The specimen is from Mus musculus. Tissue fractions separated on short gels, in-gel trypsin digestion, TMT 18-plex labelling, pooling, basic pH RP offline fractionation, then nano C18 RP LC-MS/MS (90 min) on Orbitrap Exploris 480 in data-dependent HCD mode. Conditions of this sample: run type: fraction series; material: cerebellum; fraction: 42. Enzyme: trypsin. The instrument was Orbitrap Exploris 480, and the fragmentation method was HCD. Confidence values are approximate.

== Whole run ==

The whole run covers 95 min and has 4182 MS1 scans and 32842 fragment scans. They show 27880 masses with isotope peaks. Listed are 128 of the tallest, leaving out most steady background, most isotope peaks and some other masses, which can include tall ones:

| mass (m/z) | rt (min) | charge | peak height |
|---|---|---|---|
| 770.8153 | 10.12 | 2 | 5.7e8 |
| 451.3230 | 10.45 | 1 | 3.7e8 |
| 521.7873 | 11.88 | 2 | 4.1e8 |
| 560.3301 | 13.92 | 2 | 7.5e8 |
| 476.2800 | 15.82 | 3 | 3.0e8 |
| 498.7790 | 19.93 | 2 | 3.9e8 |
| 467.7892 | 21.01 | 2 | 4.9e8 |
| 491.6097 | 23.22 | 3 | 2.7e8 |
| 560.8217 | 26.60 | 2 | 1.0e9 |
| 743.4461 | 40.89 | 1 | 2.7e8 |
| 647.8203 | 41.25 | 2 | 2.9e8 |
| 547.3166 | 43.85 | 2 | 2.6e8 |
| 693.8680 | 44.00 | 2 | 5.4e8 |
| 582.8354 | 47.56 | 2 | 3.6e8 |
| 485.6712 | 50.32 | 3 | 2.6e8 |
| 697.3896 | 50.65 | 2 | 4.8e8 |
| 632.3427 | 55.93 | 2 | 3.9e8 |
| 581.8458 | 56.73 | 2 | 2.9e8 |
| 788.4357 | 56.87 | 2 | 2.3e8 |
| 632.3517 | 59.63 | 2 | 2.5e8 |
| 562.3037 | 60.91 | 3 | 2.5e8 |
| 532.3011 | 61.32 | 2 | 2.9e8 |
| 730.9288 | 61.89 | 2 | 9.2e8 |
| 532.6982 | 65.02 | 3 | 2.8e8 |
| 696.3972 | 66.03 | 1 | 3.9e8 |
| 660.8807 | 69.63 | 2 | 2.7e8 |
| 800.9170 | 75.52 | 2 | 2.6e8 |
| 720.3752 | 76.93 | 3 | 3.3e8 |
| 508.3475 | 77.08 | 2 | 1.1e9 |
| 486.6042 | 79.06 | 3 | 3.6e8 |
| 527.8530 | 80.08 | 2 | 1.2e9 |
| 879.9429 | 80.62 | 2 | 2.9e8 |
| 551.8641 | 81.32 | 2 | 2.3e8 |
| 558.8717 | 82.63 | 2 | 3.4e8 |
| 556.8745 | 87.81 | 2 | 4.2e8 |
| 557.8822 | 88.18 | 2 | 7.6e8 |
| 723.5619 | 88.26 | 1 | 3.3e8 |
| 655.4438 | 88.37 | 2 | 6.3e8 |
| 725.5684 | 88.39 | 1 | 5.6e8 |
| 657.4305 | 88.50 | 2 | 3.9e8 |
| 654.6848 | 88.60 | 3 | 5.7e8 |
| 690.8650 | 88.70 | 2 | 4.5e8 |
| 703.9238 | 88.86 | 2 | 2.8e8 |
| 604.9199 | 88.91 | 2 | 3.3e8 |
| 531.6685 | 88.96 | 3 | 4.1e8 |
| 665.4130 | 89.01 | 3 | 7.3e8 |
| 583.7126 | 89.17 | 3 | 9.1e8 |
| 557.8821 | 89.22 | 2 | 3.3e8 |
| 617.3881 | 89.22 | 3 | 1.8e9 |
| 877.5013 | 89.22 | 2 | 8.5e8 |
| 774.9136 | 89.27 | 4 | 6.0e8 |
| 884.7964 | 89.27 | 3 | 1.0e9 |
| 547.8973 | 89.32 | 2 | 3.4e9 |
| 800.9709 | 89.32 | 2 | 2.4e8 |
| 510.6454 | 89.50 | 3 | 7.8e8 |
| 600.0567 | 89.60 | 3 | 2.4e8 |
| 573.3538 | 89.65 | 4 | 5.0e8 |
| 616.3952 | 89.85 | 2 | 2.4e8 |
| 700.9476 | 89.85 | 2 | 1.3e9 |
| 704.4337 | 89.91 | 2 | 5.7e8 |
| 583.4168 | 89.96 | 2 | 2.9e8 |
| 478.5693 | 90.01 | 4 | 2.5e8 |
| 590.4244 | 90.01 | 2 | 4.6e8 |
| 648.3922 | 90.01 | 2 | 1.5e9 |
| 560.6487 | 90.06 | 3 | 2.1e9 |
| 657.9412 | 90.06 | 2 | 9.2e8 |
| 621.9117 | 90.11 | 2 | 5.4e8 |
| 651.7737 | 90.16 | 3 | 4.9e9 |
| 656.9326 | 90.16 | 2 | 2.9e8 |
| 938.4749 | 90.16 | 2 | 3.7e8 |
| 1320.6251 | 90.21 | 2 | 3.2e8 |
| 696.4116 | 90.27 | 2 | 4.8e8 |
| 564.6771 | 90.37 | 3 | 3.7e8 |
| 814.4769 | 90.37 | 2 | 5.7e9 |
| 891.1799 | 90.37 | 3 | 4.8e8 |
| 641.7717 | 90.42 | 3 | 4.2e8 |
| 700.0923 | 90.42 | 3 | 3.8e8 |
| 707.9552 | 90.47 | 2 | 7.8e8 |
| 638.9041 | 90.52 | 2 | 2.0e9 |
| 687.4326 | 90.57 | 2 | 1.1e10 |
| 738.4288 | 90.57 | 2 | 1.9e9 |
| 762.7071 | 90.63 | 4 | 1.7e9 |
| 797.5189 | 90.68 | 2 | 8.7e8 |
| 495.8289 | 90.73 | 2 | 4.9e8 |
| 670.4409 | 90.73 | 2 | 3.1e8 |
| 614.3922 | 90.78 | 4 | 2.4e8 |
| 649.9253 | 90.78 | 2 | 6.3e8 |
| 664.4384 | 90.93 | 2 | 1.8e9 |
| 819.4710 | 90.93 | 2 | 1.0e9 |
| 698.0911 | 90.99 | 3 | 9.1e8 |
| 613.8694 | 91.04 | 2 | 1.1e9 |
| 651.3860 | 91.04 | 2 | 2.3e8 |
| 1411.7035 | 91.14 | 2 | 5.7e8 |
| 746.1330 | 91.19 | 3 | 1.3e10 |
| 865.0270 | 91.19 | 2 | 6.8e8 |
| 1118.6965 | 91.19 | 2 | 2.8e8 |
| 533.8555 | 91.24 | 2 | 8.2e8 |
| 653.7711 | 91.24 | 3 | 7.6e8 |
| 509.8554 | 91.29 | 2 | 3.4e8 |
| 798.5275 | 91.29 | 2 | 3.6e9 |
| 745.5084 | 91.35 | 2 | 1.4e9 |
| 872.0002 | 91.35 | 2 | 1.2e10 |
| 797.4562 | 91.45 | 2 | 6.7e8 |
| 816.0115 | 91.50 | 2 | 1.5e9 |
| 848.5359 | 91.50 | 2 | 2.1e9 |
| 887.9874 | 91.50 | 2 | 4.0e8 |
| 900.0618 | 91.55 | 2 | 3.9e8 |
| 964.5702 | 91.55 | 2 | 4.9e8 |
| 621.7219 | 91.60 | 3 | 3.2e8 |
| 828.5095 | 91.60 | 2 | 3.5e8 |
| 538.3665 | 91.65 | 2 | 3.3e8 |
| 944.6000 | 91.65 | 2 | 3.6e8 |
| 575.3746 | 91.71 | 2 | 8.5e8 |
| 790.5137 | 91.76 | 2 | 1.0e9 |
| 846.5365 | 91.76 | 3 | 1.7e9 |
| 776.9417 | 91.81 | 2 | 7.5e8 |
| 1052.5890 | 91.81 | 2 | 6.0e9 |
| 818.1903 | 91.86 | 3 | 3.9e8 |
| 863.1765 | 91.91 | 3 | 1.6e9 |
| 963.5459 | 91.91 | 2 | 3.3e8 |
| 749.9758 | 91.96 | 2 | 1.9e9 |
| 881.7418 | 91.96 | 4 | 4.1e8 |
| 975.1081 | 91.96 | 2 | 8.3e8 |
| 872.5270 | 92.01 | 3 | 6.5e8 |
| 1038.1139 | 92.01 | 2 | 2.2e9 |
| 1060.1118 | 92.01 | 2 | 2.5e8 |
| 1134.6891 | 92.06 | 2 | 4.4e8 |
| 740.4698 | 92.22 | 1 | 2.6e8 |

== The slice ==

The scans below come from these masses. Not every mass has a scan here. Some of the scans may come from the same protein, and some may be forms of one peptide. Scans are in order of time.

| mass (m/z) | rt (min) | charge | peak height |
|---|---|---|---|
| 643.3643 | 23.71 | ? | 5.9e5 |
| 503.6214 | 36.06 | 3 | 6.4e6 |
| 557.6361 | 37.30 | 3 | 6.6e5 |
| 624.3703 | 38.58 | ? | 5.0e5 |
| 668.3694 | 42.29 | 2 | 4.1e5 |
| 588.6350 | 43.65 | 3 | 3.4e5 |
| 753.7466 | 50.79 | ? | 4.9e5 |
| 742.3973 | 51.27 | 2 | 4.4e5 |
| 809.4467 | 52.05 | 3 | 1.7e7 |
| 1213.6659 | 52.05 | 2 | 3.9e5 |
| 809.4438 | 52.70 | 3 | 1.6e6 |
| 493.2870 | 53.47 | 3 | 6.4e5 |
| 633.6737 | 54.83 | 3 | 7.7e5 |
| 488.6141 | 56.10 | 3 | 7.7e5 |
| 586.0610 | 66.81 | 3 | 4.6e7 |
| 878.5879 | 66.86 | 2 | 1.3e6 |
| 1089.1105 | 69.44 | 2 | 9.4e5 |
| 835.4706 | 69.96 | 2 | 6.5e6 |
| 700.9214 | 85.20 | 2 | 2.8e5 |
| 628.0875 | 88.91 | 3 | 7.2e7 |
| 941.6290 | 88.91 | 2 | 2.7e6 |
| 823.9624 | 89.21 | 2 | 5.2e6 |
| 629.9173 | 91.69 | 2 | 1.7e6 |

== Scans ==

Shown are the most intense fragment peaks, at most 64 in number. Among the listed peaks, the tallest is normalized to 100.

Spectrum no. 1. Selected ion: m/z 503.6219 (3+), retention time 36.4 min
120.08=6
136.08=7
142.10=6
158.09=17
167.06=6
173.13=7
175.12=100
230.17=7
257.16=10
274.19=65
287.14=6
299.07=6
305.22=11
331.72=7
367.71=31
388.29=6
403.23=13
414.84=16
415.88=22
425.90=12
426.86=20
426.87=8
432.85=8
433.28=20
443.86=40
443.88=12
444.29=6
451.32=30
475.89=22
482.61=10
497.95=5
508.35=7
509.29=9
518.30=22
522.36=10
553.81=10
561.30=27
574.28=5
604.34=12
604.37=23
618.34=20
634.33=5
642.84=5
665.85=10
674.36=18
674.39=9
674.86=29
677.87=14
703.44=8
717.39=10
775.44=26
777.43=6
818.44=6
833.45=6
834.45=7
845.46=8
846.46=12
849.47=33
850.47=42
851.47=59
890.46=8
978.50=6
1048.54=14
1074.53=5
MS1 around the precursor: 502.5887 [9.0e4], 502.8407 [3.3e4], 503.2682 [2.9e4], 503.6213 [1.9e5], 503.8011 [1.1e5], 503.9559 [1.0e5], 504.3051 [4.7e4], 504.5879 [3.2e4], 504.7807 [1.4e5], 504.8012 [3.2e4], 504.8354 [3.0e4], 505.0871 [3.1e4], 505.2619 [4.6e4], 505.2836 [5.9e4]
Best match: [+304.2071]-RASDTLSAEVR (0.99)
Fragment annotation: y1-NH3 (158.09), y1 (175.12), y2-NH3 (257.16), y2 (274.19), tag ion (305.22), b4++ (367.71), y3 (403.23), precursor-NH3+++ (497.95), b7-H2O++ (509.29), b7++ (518.30), b8++ (553.81), y5 (561.30), b9++ (618.34), y6 (674.39), b4-NH3 (717.39), y7 (775.44), b5-NH3 (818.44), y8 (890.46), y10 (1048.54)

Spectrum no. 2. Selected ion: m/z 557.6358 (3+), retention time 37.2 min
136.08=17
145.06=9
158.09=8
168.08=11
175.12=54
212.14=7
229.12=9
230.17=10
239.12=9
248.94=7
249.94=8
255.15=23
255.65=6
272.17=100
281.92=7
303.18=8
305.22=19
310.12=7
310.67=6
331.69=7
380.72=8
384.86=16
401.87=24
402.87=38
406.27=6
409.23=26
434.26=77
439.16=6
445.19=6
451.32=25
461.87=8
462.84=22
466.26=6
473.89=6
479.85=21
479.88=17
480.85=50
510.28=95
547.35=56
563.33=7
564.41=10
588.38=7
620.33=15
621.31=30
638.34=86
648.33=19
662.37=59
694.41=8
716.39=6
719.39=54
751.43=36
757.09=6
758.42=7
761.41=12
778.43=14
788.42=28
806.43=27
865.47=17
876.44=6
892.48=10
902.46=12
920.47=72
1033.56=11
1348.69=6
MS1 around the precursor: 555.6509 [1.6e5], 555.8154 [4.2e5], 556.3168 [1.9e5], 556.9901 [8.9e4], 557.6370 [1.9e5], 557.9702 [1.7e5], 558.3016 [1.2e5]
Best match: [+304.2071]-ELDGSNLQTHPR (0.99)
Fragment annotation: internal-GS (145.06), y1-NH3 (158.09), y1 (175.12), internal-LD (229.12), internal-TH (239.12), y2-NH3 (255.15), y4++ (255.65), y2 (272.17), tag ion (305.22), y5-H2O++ (310.67), a1 (406.27), y3 (409.23), b1 (434.26), y4 (510.28), b2 (547.35), y5-H2O (620.33), y5-NH3 (621.31), y5 (638.34), b3 (662.37), b4 (719.39), y6 (751.43), a5 (778.43), b5-H2O (788.42), b5 (806.43), y7 (865.47), a6 (892.48), b6-H2O (902.46), b6 (920.47), b7 (1033.56)

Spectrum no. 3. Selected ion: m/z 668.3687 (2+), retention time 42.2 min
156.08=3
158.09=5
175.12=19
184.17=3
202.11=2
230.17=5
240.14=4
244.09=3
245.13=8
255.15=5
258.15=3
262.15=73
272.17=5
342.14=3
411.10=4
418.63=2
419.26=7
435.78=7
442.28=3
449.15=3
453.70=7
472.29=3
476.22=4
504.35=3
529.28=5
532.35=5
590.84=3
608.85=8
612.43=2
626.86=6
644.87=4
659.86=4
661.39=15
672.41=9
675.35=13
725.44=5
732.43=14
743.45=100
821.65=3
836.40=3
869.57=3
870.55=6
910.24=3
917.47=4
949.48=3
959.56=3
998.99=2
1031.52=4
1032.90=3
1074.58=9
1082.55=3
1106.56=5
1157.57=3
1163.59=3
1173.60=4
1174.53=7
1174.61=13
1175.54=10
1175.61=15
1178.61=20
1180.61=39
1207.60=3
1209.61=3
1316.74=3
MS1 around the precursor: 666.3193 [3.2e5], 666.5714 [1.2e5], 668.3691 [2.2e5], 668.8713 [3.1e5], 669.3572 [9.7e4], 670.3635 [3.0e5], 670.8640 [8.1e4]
Best match: [+304.2071]-NLEAVQDSR (0.99)
Fragment annotation: y1-NH3 (158.09), y1 (175.12), y2-NH3 (245.13), y2 (262.15), b1 (419.26), a2 (504.35), b2 (532.35), b3 (661.39), y6 (675.35), b4 (732.43), y8 (917.47), b6 (959.56), b7 (1074.58)

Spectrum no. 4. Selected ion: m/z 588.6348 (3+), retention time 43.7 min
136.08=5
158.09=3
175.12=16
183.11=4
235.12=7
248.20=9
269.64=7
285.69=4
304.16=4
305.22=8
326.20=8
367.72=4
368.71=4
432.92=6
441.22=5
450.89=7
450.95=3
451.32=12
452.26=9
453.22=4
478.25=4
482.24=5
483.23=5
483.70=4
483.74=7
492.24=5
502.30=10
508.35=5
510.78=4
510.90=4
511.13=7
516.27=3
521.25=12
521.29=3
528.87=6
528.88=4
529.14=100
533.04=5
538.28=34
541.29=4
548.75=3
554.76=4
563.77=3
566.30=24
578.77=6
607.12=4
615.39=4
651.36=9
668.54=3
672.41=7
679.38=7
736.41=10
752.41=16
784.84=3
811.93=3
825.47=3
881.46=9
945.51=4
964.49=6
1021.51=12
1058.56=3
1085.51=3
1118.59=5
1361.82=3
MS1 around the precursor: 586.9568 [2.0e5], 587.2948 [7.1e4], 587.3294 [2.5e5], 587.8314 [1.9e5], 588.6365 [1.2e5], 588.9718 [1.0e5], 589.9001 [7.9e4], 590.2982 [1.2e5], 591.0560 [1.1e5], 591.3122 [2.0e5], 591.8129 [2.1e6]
Best match: [+304.2071]-M[+15.9949]NIGM[+15.9949]ETLPHER (0.99)
Fragment annotation: y1-NH3 (158.09), y1 (175.12), y4++ (269.64), y2 (304.16), tag ion (305.22), y3 (441.22), b1 (452.26), b2-CH4SO (502.30), y4-NH3 (521.25), y4 (538.28), b2 (566.30), b3-CH4SO (615.39), y5 (651.36), b4-CH4SO (672.41), b3 (679.38), b4 (736.41), y6 (752.41), y7 (881.46), y8-CH4SO (964.49), y9-CH4SO (1021.51), y9 (1085.51)

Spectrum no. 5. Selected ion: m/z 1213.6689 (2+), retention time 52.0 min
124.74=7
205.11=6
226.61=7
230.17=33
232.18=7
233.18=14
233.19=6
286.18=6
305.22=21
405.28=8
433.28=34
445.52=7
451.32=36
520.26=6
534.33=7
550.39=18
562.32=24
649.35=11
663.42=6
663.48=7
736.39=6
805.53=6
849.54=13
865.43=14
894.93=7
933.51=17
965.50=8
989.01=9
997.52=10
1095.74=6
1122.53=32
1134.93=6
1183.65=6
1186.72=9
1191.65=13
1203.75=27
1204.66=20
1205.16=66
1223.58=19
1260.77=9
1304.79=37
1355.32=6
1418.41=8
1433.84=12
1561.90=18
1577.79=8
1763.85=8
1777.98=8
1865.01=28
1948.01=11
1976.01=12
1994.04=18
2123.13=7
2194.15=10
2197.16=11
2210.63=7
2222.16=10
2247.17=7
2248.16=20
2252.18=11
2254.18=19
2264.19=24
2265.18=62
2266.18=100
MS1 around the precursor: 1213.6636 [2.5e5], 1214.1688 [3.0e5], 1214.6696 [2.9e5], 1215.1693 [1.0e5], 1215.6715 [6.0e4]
Best match: [+304.2071]-QESSEQETPTRGELVK[+304.2071] (0.99)
Fragment annotation: tag ion (305.22), a1 (405.28), b1 (433.28), y1 (451.32), a2 (534.33), y2 (550.39), b2 (562.32), b3 (649.35), y3 (663.48), b4 (736.39), y5 (849.54), b5 (865.43), b7 (1122.53), y8-NH3 (1186.72), y8 (1203.75), precursor-H2O++ (1204.66), precursor-NH3++ (1205.16), b8 (1223.58), y9 (1304.79), y10 (1433.84), y11 (1561.90), b11 (1577.79), b13 (1763.85), y13 (1777.98), y14 (1865.01), a15 (1948.01), b15 (1976.01), y15 (1994.04)

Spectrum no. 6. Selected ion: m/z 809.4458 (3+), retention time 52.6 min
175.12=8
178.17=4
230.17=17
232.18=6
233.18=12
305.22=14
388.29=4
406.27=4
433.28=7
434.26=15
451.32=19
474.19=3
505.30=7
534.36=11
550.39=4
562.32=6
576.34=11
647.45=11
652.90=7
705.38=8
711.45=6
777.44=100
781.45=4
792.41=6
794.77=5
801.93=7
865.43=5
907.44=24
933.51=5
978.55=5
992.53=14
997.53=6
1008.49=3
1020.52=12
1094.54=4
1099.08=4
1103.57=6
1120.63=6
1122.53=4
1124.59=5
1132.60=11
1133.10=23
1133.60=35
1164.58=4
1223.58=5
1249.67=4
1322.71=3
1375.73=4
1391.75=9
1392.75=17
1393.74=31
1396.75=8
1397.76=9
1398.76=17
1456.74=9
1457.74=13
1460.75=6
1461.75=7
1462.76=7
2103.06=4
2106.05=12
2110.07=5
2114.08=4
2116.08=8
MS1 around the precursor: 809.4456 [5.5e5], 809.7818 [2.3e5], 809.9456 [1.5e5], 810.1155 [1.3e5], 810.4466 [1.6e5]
Same neutral mass as scan 5, in a different charge state. The peaks in common include scan 5's b1, b2, b5, b7, b8, y1 and y2.
Best match: [+304.2071]-QESSEQETPTRGELVK[+304.2071] (0.90)
Fragment annotation: tag ion (305.22), b1 (433.28), y1 (451.32), y2 (550.39), b2 (562.32), y9++ (652.90), y11++ (781.45), b5 (865.43), y15++ (997.53), a7 (1094.54), b7 (1122.53), b8 (1223.58)

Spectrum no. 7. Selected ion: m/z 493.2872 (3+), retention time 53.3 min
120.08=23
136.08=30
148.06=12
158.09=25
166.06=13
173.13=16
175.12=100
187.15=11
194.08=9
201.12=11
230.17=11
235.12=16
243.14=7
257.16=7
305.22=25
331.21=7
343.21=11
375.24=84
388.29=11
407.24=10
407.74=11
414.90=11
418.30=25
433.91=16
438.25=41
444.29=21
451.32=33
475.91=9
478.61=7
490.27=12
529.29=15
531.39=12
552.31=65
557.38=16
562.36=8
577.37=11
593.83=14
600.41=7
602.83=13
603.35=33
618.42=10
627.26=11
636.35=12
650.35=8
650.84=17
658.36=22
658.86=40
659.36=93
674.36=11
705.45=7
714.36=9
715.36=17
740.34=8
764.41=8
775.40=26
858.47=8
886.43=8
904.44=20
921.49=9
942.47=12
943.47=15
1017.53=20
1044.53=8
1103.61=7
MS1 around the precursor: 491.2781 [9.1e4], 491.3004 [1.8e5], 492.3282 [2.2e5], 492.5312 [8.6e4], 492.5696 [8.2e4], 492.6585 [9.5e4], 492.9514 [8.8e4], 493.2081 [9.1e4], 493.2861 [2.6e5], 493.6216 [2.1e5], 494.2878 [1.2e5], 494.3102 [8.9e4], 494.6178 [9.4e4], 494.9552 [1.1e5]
Best match: [+304.2071]-RLEGDLDTVR (0.99)
Fragment annotation: y1-NH3 (158.09), internal-TV-CO (173.13), y1 (175.12), internal-TV (201.12), internal-LE (243.14), y2-NH3 (257.16), tag ion (305.22), y3 (375.24), b5++ (438.25), y4 (490.27), b7++ (552.31), b2-NH3 (557.38), b8-H2O++ (593.83), b8++ (602.83), y5 (603.35), y7 (775.40), b5-NH3 (858.47), y8-H2O (886.43), y8 (904.44), y9 (1017.53), b7 (1103.61)

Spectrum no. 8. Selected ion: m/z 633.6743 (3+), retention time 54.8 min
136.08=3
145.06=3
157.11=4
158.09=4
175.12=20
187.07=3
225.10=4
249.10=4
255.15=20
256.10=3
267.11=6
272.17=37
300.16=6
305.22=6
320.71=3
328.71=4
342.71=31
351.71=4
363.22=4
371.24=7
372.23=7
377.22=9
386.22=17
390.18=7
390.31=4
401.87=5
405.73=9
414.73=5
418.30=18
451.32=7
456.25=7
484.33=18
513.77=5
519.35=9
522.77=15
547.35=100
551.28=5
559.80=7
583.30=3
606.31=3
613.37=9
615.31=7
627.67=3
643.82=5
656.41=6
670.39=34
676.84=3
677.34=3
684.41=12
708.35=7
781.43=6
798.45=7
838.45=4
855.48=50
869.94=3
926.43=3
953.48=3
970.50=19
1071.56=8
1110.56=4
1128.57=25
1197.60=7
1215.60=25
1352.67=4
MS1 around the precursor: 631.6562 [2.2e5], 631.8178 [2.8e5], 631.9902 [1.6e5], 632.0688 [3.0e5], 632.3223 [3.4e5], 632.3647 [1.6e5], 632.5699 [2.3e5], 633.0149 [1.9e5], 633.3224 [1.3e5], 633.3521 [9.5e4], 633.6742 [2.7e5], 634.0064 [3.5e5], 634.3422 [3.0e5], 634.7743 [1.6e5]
Best match: [+304.2071]-LEHSGTDGQGELVPR (0.99)
Fragment annotation: internal-SG (145.06), y1-H2O (157.11), y1-NH3 (158.09), y1 (175.12), internal-GE (187.07), internal-HS (225.10), internal-EH-H2O (249.10), y2-NH3 (255.15), internal-EH (267.11), y2 (272.17), internal-GEL (300.16), tag ion (305.22), b3++ (342.71), y3 (371.24), b4-H2O++ (377.22), b4++ (386.22), a1 (390.31), b5-H2O++ (405.73), b5++ (414.73), b1 (418.30), b6-H2O++ (456.25), y4 (484.33), b7-H2O++ (513.77), a2 (519.35), b7++ (522.77), b2 (547.35), b8++ (551.28), b9-H2O++ (606.31), y5 (613.37), b9++ (615.31), precursor-H2O+++ (627.67), b10++ (643.82), a3 (656.41), y6 (670.39), y13++ (676.84), y13++ iso1 (677.34), b3 (684.41), b11++ (708.35), y7-NH3 (781.43), y7 (798.45), y8-NH3 (838.45), y8 (855.48), y9-NH3 (953.48), y9 (970.50), y10 (1071.56), y11-H2O (1110.56), y11 (1128.57), y12-H2O (1197.60), y12 (1215.60), y13 (1352.67)

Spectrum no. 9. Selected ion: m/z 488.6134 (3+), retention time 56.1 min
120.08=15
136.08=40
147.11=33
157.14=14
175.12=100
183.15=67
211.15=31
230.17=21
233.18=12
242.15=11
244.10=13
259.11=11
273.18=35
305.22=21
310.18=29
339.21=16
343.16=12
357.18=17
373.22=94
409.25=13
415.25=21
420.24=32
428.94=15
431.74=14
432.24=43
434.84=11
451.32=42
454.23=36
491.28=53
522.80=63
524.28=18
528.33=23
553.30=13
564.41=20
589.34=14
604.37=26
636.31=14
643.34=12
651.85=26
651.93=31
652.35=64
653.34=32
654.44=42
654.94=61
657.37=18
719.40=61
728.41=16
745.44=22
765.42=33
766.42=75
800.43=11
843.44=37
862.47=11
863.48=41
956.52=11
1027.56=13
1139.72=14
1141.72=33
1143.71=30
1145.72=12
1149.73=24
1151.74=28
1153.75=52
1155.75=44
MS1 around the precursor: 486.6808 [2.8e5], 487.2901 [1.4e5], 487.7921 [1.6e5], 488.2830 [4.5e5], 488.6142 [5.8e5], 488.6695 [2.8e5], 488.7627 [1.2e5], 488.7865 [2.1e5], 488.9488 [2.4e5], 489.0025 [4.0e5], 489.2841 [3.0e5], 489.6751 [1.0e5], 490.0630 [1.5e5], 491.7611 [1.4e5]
Best match: [+304.2071]-DALDAELTRR (0.99)
Fragment annotation: y1 (175.12), y4++ (273.18), tag ion (305.22), y6++ (373.22), y3-NH3 (415.25), b1 (420.24), b2 (491.28), y9++ (522.80), y4-NH3 (528.33), b3 (604.37), y5-NH3 (657.37), b4 (719.40), y6-NH3 (728.41), y6 (745.44), y7-NH3 (843.44), y8-NH3 (956.52), y9-NH3 (1027.56)

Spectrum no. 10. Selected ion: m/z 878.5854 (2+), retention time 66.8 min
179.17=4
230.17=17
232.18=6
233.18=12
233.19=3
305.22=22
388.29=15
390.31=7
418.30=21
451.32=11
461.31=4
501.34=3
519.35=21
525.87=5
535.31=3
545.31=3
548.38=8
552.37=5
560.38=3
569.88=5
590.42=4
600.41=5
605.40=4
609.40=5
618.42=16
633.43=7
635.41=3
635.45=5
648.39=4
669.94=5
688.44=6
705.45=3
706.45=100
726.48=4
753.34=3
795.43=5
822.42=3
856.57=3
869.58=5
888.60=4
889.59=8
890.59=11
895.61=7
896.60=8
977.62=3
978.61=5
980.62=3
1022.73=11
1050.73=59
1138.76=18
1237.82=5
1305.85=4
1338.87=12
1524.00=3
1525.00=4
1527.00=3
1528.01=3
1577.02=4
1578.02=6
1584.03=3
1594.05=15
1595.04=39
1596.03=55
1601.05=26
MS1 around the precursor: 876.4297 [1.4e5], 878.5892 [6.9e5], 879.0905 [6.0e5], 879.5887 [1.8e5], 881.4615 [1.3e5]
Best match: [+304.2071]-LTVK[+304.2071]PGTK[+304.2071] (0.99)
Fragment annotation: tag ion (305.22), a1 (390.31), b1 (418.30), y1 (451.32), b2-H2O (501.34), b2 (519.35), b4++ (525.87), y2 (552.37), y5++ (569.88), a3 (590.42), b3-H2O (600.41), y3 (609.40), b3 (618.42), internal-TVK[+304.2071] (633.43), y7++ (669.94), y4-H2O (688.44), y4 (706.45), precursor-H2O++ (869.58), a4 (1022.73), b4 (1050.73), y5 (1138.76), y6 (1237.82), b7 (1305.85), y7 (1338.87)

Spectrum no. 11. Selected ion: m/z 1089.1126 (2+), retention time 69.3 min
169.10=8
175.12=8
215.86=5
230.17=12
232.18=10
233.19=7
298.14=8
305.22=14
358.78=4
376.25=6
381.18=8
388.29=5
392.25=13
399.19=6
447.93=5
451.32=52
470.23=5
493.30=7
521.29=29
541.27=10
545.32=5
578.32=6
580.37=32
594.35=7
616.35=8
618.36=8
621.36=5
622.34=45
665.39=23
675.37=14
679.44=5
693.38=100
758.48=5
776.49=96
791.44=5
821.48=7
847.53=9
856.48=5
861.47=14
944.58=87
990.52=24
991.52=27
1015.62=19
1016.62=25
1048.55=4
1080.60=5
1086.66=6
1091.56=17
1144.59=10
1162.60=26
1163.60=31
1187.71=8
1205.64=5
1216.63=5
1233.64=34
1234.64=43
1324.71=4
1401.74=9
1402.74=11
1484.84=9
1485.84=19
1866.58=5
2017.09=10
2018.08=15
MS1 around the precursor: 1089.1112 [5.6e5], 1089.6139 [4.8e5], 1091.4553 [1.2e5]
Best match: [+304.2071]-SETAPAETAAPAPVEK[+304.2071] (0.99)
Fragment annotation: internal-AP (169.10), internal-PAE (298.14), tag ion (305.22), b1 (392.25), internal-ETAP (399.19), y1 (451.32), internal-PAETA (470.23), a2 (493.30), b2 (521.29), internal-PAETAA (541.27), y2 (580.37), b3 (622.34), a4 (665.39), b4-H2O (675.37), y3 (679.44), b4 (693.38), y4-H2O (758.48), y4 (776.49), y5 (847.53), b6 (861.47), y6 (944.58), b7 (990.52), b7 iso1 (991.52), y7 (1015.62), precursor-NH3++ (1080.60), y8 (1086.66), b8 (1091.56), b9-H2O (1144.59), b9 (1162.60), b9 iso1 (1163.60), y9 (1187.71), a10 (1205.64), b10 (1233.64), b10 iso1 (1234.64), b12 (1401.74), b12 iso1 (1402.74), y12 (1484.84)

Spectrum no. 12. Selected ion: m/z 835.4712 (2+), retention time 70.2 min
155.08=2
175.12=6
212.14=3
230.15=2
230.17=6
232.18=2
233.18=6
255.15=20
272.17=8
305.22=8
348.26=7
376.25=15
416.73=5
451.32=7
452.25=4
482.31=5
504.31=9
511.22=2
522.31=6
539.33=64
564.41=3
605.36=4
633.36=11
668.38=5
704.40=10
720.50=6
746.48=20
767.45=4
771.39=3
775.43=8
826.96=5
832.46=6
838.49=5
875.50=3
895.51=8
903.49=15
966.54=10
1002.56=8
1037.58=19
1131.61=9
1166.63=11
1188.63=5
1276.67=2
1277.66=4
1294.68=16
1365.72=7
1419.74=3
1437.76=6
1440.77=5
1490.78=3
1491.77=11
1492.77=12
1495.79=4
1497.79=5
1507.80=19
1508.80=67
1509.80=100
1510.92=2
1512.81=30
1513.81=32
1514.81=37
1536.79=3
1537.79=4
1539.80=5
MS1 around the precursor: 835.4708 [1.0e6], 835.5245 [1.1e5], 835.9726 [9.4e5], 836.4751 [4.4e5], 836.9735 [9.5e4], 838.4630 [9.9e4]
Best match: [+304.2071]-AQEAAGAVEGPLPR (0.99)
Fragment annotation: internal-GP (155.08), y1 (175.12), y2-NH3 (255.15), y2 (272.17), tag ion (305.22), a1 (348.26), b1 (376.25), y4 (482.31), b2 (504.31), y5-NH3 (522.31), y5 (539.33), a3 (605.36), b3 (633.36), y6 (668.38), b4 (704.40), y7 (767.45), b5 (775.43), precursor-NH3++ (826.96), b6 (832.46), y8 (838.49), a7 (875.50), y9 (895.51), b7 (903.49), y10 (966.54), b8 (1002.56), y11 (1037.58), b9 (1131.61), y12 (1166.63), b10 (1188.63), y13-H2O (1276.67), y13-NH3 (1277.66), y13 (1294.68)

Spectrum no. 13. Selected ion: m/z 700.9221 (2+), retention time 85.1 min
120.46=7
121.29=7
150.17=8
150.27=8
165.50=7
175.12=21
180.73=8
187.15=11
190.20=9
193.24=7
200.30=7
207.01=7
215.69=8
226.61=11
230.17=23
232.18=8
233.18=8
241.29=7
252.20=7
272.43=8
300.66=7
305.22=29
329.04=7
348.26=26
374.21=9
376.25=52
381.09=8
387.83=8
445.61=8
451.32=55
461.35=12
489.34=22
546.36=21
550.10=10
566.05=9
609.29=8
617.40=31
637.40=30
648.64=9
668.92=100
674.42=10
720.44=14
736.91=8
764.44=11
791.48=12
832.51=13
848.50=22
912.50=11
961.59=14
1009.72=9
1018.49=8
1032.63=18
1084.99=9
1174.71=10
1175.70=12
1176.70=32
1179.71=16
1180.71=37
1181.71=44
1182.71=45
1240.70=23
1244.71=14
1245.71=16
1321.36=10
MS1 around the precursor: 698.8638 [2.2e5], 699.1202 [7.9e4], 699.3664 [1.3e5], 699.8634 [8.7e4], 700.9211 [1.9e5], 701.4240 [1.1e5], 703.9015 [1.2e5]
Best match: [+304.2071]-ALGAM[+15.9949]WK[+304.2071] (0.99)
Fragment annotation: tag ion (305.22), a1 (348.26), b1 (376.25), y1 (451.32), a2 (461.35), b2 (489.34), b3 (546.36), b4 (617.40), y2 (637.40), precursor-CH4SO++ (668.92), y3-CH4SO (720.44), b5 (764.44), y4-CH4SO (791.48), y5-CH4SO (848.50), y5 (912.50), y6-CH4SO (961.59)

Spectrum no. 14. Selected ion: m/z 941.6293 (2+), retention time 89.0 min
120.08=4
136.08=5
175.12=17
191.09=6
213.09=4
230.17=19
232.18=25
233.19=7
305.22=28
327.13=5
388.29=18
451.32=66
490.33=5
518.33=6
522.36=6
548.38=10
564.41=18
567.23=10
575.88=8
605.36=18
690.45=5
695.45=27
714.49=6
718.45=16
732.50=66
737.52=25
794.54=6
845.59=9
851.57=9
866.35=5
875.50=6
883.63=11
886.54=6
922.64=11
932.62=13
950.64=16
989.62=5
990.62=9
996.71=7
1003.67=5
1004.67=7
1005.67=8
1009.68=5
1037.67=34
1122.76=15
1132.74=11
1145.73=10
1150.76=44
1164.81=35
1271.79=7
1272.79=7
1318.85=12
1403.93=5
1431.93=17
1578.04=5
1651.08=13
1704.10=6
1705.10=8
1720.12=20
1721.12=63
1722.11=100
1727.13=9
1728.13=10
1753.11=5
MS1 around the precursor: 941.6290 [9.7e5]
Best match: [+304.2071]-GGVSLPALK[+304.2071]K[+304.2071] (0.99)
Fragment annotation: tag ion (305.22), y1 (451.32), a3 (490.33), b3 (518.33), b4 (605.36), a5 (690.45), internal-PALK[+304.2071] (714.49), b5 (718.45), y8++ (732.50), y2 (883.63), b7 (886.54), precursor-H2O++ (932.62), y3 (996.71), y5 (1164.81), a9 (1403.93), b9 (1431.93)

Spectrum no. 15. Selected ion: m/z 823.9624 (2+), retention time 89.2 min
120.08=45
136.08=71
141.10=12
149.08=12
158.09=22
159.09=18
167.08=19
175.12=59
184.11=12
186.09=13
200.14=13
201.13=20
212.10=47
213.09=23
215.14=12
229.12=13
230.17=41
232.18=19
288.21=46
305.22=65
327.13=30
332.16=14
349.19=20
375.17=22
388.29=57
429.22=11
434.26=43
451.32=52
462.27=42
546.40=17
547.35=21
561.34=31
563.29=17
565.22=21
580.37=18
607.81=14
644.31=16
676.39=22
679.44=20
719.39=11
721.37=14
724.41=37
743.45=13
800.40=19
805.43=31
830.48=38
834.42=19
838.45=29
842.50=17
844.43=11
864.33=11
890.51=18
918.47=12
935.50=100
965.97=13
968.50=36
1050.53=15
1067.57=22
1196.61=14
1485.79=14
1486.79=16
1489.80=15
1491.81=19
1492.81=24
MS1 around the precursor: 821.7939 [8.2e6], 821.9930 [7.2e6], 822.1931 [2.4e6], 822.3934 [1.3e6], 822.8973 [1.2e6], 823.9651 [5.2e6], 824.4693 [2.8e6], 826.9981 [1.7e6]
Best match: [+304.2071]-ELEEYVEK[+304.2071] (0.90)
Fragment annotation: Imm-Y (136.08), tag ion (305.22), b1 (434.26), y1 (451.32), b2 (547.35), y2 (580.37), b3 (676.39), y3 (679.44), b4 (805.43), y4 (842.50), b5 (968.50), b6 (1067.57), b7 (1196.61)

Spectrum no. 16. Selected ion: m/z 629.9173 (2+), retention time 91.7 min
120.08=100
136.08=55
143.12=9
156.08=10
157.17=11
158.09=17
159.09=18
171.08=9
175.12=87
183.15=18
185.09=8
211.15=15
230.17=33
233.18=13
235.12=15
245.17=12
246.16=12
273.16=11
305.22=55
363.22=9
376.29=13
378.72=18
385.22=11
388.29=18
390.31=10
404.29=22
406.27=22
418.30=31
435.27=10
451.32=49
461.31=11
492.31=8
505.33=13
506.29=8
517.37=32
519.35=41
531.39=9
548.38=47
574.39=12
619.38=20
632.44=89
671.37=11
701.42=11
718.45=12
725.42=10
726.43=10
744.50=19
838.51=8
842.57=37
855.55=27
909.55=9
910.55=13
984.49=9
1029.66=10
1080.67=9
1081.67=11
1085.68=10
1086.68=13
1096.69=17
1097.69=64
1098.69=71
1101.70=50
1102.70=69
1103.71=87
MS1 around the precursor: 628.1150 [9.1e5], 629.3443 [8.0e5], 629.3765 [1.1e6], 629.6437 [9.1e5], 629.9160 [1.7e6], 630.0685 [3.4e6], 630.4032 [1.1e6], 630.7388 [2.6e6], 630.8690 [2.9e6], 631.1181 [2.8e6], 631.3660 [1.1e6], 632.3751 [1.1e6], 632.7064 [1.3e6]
Best match: [+304.2071]-VLGLGLGGLR (0.99)
Fragment annotation: y1-NH3 (158.09), y1 (175.12), tag ion (305.22), y8-NH3++ (363.22), a1 (376.29), y4-NH3 (385.22), b1 (404.29), b2 (517.37), b3 (574.39), b5 (744.50), y9 (855.55)

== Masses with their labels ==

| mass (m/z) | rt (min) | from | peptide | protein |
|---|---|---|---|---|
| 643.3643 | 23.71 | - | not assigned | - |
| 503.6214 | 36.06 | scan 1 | [+304.2071]-RASDTLSAEVR | Sptbn4 |
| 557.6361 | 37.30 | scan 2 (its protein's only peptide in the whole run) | [+304.2071]-ELDGSNLQTHPR | Itpkc (rests on one peptide) |
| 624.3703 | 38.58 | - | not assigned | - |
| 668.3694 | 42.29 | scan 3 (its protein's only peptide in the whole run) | [+304.2071]-NLEAVQDSR | Dock6 (rests on one peptide) |
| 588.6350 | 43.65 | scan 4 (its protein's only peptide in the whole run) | [+304.2071]-M[+15.9949]NIGM[+15.9949]ETLPHER | Adgrb3 (rests on one peptide) |
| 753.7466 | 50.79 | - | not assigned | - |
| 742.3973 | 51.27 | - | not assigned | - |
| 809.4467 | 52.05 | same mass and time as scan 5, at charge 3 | [+304.2071]-QESSEQETPTRGELVK[+304.2071] | Sptbn4 |
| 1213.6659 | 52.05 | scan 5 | [+304.2071]-QESSEQETPTRGELVK[+304.2071] | Sptbn4 |
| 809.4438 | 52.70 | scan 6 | [+304.2071]-QESSEQETPTRGELVK[+304.2071] | Sptbn4 |
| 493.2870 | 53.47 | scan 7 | [+304.2071]-RLEGDLDTVR | Cntrob |
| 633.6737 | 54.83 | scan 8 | [+304.2071]-LEHSGTDGQGELVPR | Cntrob |
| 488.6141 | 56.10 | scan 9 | [+304.2071]-DALDAELTRR | Cntrob |
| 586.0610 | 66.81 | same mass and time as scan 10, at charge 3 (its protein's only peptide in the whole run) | [+304.2071]-LTVK[+304.2071]PGTK[+304.2071] | Parp1 (rests on one peptide) |
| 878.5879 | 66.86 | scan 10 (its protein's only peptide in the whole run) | [+304.2071]-LTVK[+304.2071]PGTK[+304.2071] | Parp1 (rests on one peptide) |
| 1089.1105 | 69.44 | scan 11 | [+304.2071]-SETAPAETAAPAPVEK[+304.2071] | H1-5 |
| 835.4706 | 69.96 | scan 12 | [+304.2071]-AQEAAGAVEGPLPR | Sptbn4 |
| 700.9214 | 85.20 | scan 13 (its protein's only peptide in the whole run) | [+304.2071]-ALGAM[+15.9949]WK[+304.2071] | Trim9 (rests on one peptide) |
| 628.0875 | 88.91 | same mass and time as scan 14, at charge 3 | [+304.2071]-GGVSLPALK[+304.2071]K[+304.2071] | H1-5 |
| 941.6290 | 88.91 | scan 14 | [+304.2071]-GGVSLPALK[+304.2071]K[+304.2071] | H1-5 |
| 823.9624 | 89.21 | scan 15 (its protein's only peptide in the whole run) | [+304.2071]-ELEEYVEK[+304.2071] | Cpsf2 (rests on one peptide) |
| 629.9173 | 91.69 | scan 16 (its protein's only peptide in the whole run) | [+304.2071]-VLGLGLGGLR | Nudt16l1 (rests on one peptide) |

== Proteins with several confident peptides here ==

- Scans 1, 5, 6 and 12: 3 peptides of Spectrin beta chain (Sptbn4, Q8VIE5). These scans cover residues 1103-1116, 2159-2169 and 2299-2314 of its 2561 residues.
- Scans 7, 8 and 9: 3 peptides of Centrobin (Cntrob, Q8CB62). These scans cover residues 183-192, 409-418 and 820-834 of its 887 residues.
- Scans 11 and 14: 2 peptides of Histone H1.5 (H1-5, P43276). These scans cover residues 2-17 and 55-64 of its 223 residues.